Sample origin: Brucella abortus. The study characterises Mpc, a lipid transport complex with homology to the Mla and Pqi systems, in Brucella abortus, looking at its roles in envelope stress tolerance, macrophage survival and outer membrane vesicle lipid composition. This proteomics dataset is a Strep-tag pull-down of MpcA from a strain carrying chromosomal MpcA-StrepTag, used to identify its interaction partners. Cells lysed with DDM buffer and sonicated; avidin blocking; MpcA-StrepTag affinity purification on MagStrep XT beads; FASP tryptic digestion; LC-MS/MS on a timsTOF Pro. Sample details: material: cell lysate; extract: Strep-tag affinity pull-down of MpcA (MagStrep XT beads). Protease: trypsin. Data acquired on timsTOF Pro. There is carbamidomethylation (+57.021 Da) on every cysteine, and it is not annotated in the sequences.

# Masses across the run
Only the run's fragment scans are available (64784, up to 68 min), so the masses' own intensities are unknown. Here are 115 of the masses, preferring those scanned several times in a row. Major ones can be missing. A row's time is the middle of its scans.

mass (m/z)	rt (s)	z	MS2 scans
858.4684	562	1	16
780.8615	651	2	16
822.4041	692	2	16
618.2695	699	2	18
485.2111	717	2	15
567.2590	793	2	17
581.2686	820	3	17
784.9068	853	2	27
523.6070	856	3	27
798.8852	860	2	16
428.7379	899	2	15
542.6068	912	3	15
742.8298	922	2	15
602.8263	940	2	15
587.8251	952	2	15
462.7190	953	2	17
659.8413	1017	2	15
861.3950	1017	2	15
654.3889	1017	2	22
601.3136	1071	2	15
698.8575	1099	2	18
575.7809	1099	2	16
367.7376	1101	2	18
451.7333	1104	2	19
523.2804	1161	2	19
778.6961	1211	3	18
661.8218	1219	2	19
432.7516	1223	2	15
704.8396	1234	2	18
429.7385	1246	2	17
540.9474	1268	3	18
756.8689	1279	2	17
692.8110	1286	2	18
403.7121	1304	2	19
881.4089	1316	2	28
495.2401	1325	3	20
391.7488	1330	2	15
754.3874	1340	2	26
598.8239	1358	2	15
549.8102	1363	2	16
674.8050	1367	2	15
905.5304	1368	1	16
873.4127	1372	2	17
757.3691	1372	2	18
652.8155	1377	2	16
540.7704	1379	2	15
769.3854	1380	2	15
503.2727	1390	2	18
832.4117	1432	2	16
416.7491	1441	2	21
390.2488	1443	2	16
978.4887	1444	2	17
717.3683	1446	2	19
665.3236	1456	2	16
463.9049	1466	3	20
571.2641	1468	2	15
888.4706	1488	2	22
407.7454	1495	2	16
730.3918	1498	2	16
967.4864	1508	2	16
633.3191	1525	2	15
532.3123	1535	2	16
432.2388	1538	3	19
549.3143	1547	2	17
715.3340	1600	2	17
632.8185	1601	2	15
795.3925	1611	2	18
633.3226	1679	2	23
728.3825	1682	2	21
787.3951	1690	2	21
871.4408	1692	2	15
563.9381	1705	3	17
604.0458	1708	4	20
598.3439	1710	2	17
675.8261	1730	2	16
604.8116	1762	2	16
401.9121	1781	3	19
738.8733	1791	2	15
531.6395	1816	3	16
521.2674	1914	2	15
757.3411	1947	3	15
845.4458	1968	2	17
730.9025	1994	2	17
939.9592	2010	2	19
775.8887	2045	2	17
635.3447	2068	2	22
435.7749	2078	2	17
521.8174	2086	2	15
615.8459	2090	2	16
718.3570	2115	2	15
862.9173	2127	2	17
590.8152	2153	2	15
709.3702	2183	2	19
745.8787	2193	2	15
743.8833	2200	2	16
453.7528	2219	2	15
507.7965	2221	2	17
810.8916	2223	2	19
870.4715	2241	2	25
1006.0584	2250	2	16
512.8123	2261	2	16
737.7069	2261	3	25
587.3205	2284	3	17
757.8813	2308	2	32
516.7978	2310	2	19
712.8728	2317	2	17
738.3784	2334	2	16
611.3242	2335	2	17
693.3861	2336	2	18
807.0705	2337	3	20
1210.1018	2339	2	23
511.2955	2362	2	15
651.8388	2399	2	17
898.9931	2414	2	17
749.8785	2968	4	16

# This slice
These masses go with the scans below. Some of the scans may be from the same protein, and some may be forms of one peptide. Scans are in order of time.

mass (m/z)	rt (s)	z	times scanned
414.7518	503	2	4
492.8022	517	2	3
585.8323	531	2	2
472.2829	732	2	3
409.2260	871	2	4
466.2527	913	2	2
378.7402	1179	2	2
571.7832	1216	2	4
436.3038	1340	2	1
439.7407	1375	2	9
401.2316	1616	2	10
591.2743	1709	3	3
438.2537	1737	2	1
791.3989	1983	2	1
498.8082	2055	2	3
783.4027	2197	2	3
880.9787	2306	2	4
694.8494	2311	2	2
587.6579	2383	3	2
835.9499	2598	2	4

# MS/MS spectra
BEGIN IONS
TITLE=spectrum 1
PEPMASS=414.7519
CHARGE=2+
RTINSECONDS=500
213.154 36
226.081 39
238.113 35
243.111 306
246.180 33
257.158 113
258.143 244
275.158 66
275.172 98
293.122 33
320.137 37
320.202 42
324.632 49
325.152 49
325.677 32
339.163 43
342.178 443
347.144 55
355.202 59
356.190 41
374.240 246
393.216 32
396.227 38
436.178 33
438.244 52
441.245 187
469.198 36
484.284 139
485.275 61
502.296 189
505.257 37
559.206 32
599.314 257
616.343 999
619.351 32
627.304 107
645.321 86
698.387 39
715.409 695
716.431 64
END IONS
Top hit: IVNQVQK 0.99
Source protein: RNA polymerase sigma factor RpoD (rpoD, Q57C32)
Fragment annotation:
243.111	internal NQ
258.143	y2-NH3
275.172	y2
342.178	internal VNQ
356.190	internal QVQ
374.240	y3
441.245	internal VNQV
484.284	y4-H2O
485.275	y4-NH3
502.296	y4
599.314	y5-NH3
616.343	y5
698.387	y6-NH3
715.409	y6

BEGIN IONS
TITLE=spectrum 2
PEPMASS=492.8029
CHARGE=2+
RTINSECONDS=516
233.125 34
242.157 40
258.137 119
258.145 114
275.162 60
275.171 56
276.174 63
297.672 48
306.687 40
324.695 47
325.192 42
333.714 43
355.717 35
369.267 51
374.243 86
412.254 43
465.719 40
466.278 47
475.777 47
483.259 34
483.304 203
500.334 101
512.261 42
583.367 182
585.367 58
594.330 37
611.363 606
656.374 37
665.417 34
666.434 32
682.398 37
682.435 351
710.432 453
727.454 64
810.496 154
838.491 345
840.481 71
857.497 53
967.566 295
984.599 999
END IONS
Top hit: RIVNQVQK 0.99
Source protein: RNA polymerase sigma factor RpoD (rpoD, Q57C32)
Fragment annotation:
242.157	b4++
258.145	y2-NH3
275.171	y2
297.672	b5-NH3++
355.717	b6++
369.267	b3
374.243	y3
466.278	b4-NH3
483.304	b4
583.367	a5
594.330	b5-NH3
611.363	b5
682.435	a6
710.432	b6
810.496	a7
838.491	b7
984.599	p

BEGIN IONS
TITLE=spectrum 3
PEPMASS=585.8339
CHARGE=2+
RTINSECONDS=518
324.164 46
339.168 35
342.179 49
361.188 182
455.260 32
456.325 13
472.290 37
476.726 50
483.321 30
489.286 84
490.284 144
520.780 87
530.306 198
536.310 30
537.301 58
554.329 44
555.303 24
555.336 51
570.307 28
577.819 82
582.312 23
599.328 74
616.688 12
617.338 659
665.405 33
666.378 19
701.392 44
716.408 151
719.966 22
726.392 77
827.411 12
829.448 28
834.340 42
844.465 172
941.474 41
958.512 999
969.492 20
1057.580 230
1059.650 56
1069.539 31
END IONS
Against scan 1, the neutral mass is about 342.16 Da heavier. Moved by the same mass: scan 1's y2 to 617.338 (y5 here), y3 to 716.408 (y6 here), y4 to 844.465 (y7 here), y5 to 958.512 (y8 here), y6 to 1057.580 (y9 here).
Top hit: IVNQVQKGER 0.99
Source protein: RNA polymerase sigma factor RpoD (rpoD, Q57C32)
Fragment annotation:
342.179	internal VNQ
361.188	y3
455.260	b4
489.286	y4
520.780	y9-NH3++
537.301	b5-NH3
554.329	b5
599.328	y5-H2O
617.338	y5
716.408	y6
844.465	y7
941.474	y8-NH3
958.512	y8
1057.580	y9

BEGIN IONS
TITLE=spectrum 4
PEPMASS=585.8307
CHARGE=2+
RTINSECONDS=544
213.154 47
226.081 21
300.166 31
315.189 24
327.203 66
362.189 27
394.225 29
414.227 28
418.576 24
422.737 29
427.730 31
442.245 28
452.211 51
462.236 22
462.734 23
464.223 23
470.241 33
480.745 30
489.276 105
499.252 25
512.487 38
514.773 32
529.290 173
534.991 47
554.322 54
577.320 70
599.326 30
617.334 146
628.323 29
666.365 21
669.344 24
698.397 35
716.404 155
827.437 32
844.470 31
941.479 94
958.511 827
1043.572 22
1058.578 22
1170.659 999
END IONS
The same precursor as scan 3 and at about the same time. Shared peaks include scan 3's b5, y4, y5, y6, y7 and y8.
Top hit: IVNQVQKGER 0.99
Source protein: RNA polymerase sigma factor RpoD (rpoD, Q57C32)
Fragment annotation:
300.166	y5-H2O++
327.203	b3
414.227	y7-NH3++
422.737	y7++
489.276	y4
529.290	y9++
554.322	b5
577.320	p-NH3++
599.326	y5-H2O
617.334	y5
698.397	y6-H2O
716.404	y6
827.437	y7-NH3
844.470	y7
941.479	y8-NH3
958.511	y8
1170.659	p

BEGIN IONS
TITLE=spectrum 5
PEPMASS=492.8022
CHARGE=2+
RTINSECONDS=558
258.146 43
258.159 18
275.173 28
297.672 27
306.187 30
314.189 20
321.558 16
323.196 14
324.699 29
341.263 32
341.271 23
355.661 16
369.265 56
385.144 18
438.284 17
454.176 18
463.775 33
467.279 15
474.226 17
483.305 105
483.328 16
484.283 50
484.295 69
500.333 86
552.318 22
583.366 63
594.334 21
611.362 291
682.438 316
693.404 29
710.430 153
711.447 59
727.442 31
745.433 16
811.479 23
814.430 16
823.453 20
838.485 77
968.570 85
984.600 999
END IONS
The same precursor as scan 2. Recurring here: that scan's b3, b4, b5, b6, b7 and y2.
Top hit: RIVNQVQK 0.99
Source protein: RNA polymerase sigma factor RpoD (rpoD, Q57C32)
Fragment annotation:
258.146	y2-NH3
275.173	y2
297.672	b5-NH3++
306.187	b5++
341.263	a3
369.265	b3
483.305	b4
484.283	p-NH3++
583.366	a5
594.334	b5-NH3
611.362	b5
682.438	a6
693.404	b6-NH3
710.430	b6
811.479	y7-NH3
838.485	b7
984.600	p

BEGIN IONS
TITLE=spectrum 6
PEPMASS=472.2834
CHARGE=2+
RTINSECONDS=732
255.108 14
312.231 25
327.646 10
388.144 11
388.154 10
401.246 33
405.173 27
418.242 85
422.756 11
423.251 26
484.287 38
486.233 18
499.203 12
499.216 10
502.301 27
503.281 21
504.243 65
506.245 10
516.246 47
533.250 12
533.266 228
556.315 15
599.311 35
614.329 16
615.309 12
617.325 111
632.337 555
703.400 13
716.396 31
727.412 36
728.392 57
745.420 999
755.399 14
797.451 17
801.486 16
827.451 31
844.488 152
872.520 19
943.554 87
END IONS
Top hit: VVIVDRDK 0.99
Source protein: Oxidoreductase, short-chain dehydrogenase/reductase family (BruAb2_0953, Q576U9)
Fragment annotation:
312.231	b3
418.242	y3
484.287	internal IVDR
486.233	internal VDRD
516.246	y4-NH3
533.266	y4
614.329	y5-H2O
615.309	y5-NH3
632.337	y5
727.412	y6-H2O
728.392	y6-NH3
745.420	y6
797.451	b7
844.488	y7
943.554	p

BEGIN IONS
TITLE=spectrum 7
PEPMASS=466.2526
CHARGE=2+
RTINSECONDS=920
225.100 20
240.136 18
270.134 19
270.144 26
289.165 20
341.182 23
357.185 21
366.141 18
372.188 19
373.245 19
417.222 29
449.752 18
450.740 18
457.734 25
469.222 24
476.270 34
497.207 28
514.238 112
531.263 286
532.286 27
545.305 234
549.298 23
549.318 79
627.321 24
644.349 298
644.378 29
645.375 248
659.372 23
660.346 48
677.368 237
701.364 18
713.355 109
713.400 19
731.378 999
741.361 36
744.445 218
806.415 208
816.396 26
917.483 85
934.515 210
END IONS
Top hit: SLSLNQNR 0.99
Source protein: RNA polymerase sigma factor RpoD (rpoD, Q57C32)
Fragment annotation:
270.144	b3-H2O
289.165	y2
357.185	y6-H2O++
417.222	y3
457.734	p-NH3++
514.238	y4-NH3
531.263	y4
627.321	y5-NH3
644.349	y5
731.378	y6

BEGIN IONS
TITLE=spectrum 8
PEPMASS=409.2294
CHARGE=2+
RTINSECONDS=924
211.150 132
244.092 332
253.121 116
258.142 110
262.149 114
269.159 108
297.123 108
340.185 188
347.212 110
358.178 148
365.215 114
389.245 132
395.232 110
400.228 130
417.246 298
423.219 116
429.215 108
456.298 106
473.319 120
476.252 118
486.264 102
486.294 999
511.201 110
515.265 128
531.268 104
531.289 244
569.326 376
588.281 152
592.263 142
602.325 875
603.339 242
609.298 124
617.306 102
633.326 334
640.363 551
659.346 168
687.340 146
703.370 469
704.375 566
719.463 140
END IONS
Top hit: LAM(ox)PLEK 0.98
Source protein: RNA polymerase sigma factor RpoD (rpoD, Q57C32)
Fragment annotation:
258.142	y2-H2O
389.245	y3
400.228	p-H2O++
429.215	b4
486.294	y4
633.326	y5
687.340	y6-NH3
704.375	y6

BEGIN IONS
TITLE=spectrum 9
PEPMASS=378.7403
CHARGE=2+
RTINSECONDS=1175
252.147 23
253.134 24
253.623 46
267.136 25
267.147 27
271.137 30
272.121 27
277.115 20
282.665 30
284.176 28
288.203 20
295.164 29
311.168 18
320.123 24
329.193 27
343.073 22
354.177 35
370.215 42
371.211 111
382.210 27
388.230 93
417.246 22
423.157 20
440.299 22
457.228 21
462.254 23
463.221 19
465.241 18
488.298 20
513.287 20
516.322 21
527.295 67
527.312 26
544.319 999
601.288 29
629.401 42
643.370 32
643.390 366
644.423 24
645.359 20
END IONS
Top hit: IVGVNVR 0.85
Source protein: Oxidoreductase, short-chain dehydrogenase/reductase family (BruAb2_0953, Q576U9)
Fragment annotation:
388.230	y3
527.295	y5-NH3
544.319	y5
643.390	y6

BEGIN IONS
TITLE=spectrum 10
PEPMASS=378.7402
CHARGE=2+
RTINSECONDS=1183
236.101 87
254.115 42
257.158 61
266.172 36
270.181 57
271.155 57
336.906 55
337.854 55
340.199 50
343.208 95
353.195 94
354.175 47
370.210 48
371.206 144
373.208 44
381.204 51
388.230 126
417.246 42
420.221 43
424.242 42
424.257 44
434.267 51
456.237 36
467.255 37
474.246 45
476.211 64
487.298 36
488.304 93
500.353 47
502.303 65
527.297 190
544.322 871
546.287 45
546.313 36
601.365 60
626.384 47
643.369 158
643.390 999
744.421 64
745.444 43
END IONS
Same precursor as scan 9 and at about the same time. Shared peaks include that scan's y3, y5 and y6.
Top hit: IVGVNVR 0.99
Source protein: Oxidoreductase, short-chain dehydrogenase/reductase family (BruAb2_0953, Q576U9)
Fragment annotation:
257.158	y2-NH3
270.181	b3
370.210	internal VGVN
371.206	y3-NH3
388.230	y3
487.298	y4
527.297	y5-NH3
544.322	y5
643.390	y6

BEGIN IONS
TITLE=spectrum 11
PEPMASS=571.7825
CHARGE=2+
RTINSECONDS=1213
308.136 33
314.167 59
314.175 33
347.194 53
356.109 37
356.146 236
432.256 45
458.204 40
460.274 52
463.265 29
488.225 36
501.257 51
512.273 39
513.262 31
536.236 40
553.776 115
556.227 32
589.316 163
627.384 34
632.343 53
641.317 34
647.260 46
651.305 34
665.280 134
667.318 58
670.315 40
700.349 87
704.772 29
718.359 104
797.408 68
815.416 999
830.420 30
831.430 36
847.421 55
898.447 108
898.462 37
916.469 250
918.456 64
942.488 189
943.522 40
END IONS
Top hit: EPTPEELAEK 0.99
Source protein: RNA polymerase sigma factor RpoD (rpoD, Q57C32)
Fragment annotation:
347.194	y3
356.146	internal PEE
460.274	y4
536.236	b5-H2O
589.316	y5
665.280	b6-H2O
700.349	y6-H2O
718.359	y6
797.408	y7-H2O
815.416	y7
898.447	y8-H2O
916.469	y8

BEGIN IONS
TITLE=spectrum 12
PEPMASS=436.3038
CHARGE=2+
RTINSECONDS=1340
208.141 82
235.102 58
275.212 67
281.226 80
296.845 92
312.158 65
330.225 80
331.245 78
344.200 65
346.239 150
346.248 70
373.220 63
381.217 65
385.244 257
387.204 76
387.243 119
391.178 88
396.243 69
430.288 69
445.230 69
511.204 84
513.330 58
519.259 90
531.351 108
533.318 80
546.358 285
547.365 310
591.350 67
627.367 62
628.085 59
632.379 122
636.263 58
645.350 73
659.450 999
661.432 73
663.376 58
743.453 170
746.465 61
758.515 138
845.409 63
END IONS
Top hit: LVISIAKK 0.99
Source protein: RNA polymerase sigma factor RpoD (rpoD, Q57C32)
Fragment annotation:
275.212	y2
330.225	y6++
346.248	y3
385.244	internal ISIA
546.358	y5
659.450	y6
758.515	y7

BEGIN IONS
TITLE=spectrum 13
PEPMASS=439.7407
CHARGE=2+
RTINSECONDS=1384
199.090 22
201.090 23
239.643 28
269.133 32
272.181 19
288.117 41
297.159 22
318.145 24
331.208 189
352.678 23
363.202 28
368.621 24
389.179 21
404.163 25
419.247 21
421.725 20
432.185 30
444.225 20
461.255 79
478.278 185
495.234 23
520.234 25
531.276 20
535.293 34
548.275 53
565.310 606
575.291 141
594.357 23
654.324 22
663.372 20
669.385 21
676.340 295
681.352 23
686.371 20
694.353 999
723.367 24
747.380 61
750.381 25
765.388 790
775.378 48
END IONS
Top hit: LAESFGVR 0.99
Source protein: RNA polymerase sigma factor RpoD (rpoD, Q57C32)
Fragment annotation:
239.643	y4++
288.117	internal AES
331.208	y3
461.255	y4-NH3
478.278	y4
548.275	b5
565.310	y5
676.340	y6-H2O
694.353	y6
747.380	y7-H2O
765.388	y7

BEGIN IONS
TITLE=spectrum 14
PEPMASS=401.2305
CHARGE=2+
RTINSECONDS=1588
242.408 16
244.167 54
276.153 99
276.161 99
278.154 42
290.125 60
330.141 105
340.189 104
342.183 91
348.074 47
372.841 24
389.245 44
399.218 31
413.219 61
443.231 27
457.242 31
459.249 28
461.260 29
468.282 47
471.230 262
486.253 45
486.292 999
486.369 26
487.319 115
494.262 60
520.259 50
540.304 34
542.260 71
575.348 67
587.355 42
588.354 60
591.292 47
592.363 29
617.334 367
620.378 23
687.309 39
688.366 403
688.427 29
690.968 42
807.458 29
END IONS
Against scan 8, this peptide measures about 16.00 Da lighter. Shared peaks include that scan's y3 and y4. Shifted by that mass: that scan's b4 to 413.219, y5 to 617.334, y6 to 688.366.
Top hit: LAMPLEK 0.99
Source protein: RNA polymerase sigma factor RpoD (rpoD, Q57C32)
Fragment annotation:
276.153	y2
342.183	internal MPL
389.245	y3
413.219	b4
468.282	y4-H2O
486.292	y4
617.334	y5
688.366	y6

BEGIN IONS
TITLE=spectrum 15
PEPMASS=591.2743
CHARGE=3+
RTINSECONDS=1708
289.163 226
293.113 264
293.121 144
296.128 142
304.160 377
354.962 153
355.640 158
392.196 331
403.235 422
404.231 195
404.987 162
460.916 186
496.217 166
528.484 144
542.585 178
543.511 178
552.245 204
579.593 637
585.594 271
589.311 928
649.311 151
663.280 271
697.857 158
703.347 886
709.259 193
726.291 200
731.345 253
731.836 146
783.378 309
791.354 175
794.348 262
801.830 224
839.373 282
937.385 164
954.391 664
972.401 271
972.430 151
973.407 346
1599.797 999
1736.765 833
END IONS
Top hit: EYQGHELDPNWVER 0.90
Source protein: RNA polymerase sigma factor RpoD (rpoD, Q57C32)
Fragment annotation:
293.113	b2
304.160	y2
392.196	y6-NH3++
403.235	y3
585.594	p-NH3+++
589.311	y4
703.347	y5
726.291	b6-H2O
731.345	y12-H2O++
731.836	y12-NH3++
783.378	y6-NH3
839.373	b7-H2O
954.391	b8-H2O
972.401	b8

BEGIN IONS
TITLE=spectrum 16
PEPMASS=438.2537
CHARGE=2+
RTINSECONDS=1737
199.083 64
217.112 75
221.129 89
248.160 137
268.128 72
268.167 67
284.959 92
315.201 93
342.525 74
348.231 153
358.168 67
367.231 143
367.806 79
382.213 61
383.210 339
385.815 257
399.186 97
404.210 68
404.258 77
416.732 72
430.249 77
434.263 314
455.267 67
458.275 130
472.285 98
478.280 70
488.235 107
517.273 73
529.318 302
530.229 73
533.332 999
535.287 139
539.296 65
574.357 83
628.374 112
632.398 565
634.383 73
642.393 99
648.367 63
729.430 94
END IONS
Top hit: GWVVSVTK 0.99
Source protein: Oxidoreductase, short-chain dehydrogenase/reductase family (BruAb2_0953, Q576U9)
Fragment annotation:
248.160	y2
434.263	y4
533.332	y5
632.398	y6

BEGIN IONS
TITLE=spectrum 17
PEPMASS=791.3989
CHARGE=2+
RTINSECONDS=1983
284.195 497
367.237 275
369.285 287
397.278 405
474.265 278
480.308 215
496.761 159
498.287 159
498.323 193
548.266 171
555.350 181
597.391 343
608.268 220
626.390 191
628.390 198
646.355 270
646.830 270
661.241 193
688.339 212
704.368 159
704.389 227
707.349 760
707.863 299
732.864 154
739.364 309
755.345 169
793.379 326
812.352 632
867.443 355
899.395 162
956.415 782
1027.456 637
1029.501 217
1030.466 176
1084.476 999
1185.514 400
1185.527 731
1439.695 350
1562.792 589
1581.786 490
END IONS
Top hit: VALITGAGSGFGEGM(ox)AK 0.99
Source protein: Oxidoreductase, short-chain dehydrogenase/reductase family (BruAb2_0953, Q576U9)
Fragment annotation:
284.195	b3
369.285	a4
397.278	b4
498.323	b5
555.350	b6
608.268	y6
626.390	b7
732.864	y16-H2O++
755.345	y7
812.352	y8
899.395	y9
956.415	y10
1027.456	y11
1084.476	y12
1185.527	y13
1581.786	p

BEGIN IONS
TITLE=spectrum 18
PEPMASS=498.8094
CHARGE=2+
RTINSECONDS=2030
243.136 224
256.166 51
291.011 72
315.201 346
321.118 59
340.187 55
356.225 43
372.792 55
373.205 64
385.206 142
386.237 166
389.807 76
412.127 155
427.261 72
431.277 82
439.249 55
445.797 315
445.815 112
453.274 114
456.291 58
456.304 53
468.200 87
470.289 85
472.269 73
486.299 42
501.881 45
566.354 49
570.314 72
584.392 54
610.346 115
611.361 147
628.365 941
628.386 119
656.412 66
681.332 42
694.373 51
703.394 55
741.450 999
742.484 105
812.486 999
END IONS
Top hit: ALAIELAPAK 0.99
Source protein: Oxidoreductase, short-chain dehydrogenase/reductase family (BruAb2_0953, Q576U9)
Fragment annotation:
243.136	internal IE
256.166	b3
315.201	y3
386.237	y4
610.346	y6-H2O
628.365	y6
741.450	y7
812.486	y8

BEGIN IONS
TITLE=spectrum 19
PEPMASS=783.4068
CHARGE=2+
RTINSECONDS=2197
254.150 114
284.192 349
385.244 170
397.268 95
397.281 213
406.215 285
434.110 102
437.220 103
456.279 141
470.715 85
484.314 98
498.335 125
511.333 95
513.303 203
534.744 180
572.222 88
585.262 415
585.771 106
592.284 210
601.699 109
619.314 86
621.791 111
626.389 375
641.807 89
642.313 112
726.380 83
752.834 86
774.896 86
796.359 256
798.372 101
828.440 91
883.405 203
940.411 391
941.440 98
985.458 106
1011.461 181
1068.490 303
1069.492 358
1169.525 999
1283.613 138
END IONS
Against scan 17, the neutral mass is about 15.98 Da lighter. Shared peaks include that scan's b3, b4, b5 and b7. Shifted by that mass: scan 17's y6 to 592.284, y8 to 796.359, y9 to 883.405, y10 to 940.411, y11 to 1011.461.
Top hit: VALITGAGSGFGEGMAK 0.99
Source protein: Oxidoreductase, short-chain dehydrogenase/reductase family (BruAb2_0953, Q576U9)
Fragment annotation:
284.192	b3
385.244	internal LITG
397.281	b4
406.215	y4
470.715	y10++
498.335	b5
534.744	y12++
585.262	y13++
592.284	y6
626.389	b7
641.807	y14++
642.313	y14++ isotope
774.896	p-NH3++
796.359	y8
883.405	y9
940.411	y10
1011.461	y11
1068.490	y12
1069.492	y12 isotope
1169.525	y13

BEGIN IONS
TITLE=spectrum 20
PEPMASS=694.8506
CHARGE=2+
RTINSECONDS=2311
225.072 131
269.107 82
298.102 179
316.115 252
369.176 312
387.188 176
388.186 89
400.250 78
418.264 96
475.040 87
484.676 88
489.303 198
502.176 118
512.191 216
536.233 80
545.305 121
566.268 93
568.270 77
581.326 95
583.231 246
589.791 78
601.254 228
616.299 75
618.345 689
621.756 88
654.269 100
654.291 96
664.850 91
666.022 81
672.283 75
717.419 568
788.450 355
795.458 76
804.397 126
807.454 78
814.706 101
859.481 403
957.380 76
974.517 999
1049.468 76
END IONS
Top hit: EADVDAAVEAALSK 0.99
Source protein: Oxidoreductase, short-chain dehydrogenase/reductase family (BruAb2_0953, Q576U9)
Fragment annotation:
298.102	b3-H2O
316.115	b3
400.250	y4-H2O
418.264	y4
489.303	y5
512.191	b5-H2O
583.231	b6-H2O
601.254	b6
618.345	y6
654.269	b7-H2O
672.283	b7
717.419	y7
788.450	y8
859.481	y9
974.517	y10

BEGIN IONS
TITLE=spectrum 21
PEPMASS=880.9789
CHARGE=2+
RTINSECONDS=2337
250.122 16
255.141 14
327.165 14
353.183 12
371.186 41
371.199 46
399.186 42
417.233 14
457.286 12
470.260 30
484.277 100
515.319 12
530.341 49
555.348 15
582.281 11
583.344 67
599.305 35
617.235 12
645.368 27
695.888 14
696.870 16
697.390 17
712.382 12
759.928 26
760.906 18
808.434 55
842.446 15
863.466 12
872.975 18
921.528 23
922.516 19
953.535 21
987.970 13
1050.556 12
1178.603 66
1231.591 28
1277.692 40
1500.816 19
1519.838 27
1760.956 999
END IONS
Top hit: IEQLVEQLYDINKR 0.99
Source protein: RNA polymerase sigma factor RpoD (rpoD, Q57C32)
Fragment annotation:
353.183	b3-H2O
371.199	b3
470.260	internal EQLV
484.277	b4
530.341	y4
555.348	a5
583.344	b5
645.368	y5
695.888	y11++
712.382	b6
759.928	y12++
808.434	y6
921.528	y7
953.535	b8
1178.603	y9
1277.692	y10
1500.816	y12-H2O
1760.956	p

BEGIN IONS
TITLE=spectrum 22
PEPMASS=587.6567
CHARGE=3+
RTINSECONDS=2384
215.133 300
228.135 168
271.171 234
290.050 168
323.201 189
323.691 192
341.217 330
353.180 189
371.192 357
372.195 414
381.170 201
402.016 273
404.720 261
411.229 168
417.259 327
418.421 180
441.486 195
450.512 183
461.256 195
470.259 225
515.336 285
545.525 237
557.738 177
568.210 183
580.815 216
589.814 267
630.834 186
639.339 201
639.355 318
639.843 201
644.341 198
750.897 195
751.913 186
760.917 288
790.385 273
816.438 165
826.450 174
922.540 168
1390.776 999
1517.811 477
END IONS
Top hit: IEQLVEQLYDINKR 0.90
Source protein: RNA polymerase sigma factor RpoD (rpoD, Q57C32)
Fragment annotation:
341.217	internal QLV
353.180	b3-H2O
371.192	b3
404.720	y6++
417.259	y3
461.256	y7++
470.259	internal EQLV
580.815	y9-H2O++
589.814	y9++
630.834	y10-NH3++
639.339	y10++
639.843	y10++ isotope
750.897	y12-H2O++
1390.776	y11

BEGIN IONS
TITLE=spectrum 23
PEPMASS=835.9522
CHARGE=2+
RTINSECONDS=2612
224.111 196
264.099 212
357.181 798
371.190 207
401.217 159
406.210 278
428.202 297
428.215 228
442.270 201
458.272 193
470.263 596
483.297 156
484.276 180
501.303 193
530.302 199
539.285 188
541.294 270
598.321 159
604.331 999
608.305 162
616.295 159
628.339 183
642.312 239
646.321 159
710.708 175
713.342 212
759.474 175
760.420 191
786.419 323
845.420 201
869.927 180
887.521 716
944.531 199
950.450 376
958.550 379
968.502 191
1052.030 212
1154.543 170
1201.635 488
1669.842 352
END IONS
Top hit: VAGEIGDAALAVAADISK 0.90
Source protein: Oxidoreductase, short-chain dehydrogenase/reductase family (BruAb2_0953, Q576U9)
Fragment annotation:
357.181	b4
442.270	a5
470.263	b5
604.331	y6
642.312	b7
713.342	b8
786.419	y17++
887.521	y9
958.550	y10
968.502	b11
1201.635	y13

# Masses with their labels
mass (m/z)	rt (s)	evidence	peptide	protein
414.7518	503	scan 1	IVNQVQK	rpoD
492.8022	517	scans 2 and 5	RIVNQVQK	rpoD
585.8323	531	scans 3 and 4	IVNQVQKGER	rpoD
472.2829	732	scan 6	VVIVDRDK	Oxidoreductase, short-chain dehydrogenase/reductase family (Q576U9)
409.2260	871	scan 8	LAM(ox)PLEK	rpoD
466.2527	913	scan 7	SLSLNQNR	rpoD
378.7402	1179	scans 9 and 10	IVGVNVR	Oxidoreductase, short-chain dehydrogenase/reductase family (Q576U9)
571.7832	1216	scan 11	EPTPEELAEK	rpoD
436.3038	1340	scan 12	LVISIAKK	rpoD
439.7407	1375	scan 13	LAESFGVR	rpoD
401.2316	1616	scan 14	LAMPLEK	rpoD
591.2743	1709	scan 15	EYQGHELDPNWVER	rpoD
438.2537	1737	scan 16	GWVVSVTK	Oxidoreductase, short-chain dehydrogenase/reductase family (Q576U9)
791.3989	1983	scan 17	VALITGAGSGFGEGM(ox)AK	Oxidoreductase, short-chain dehydrogenase/reductase family (Q576U9)
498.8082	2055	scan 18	ALAIELAPAK	Oxidoreductase, short-chain dehydrogenase/reductase family (Q576U9)
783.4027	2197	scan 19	VALITGAGSGFGEGMAK	Oxidoreductase, short-chain dehydrogenase/reductase family (Q576U9)
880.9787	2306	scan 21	IEQLVEQLYDINKR	rpoD
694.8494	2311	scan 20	EADVDAAVEAALSK	Oxidoreductase, short-chain dehydrogenase/reductase family (Q576U9)
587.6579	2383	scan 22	IEQLVEQLYDINKR	rpoD
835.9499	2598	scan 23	VAGEIGDAALAVAADISK	Oxidoreductase, short-chain dehydrogenase/reductase family (Q576U9)

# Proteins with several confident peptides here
- Scans 1, 2, 3, 4, 5, 7, 8, 11, 12, 13, 14, 15, 21 and 22: 10 peptides of RNA polymerase sigma factor RpoD (rpoD, Q57C32). These scans cover residues 317-338, 349-356, 363-376, 419-429, 445-452 and 536-552 of its 672 residues.
- Scans 6, 9, 10, 16, 17, 18, 19, 20 and 23: 7 peptides of Oxidoreductase, short-chain dehydrogenase/reductase family (BruAb2_0953, Q576U9). These scans cover residues 7-23, 32-39, 45-76, 107-113 and 161-178 of its 252 residues.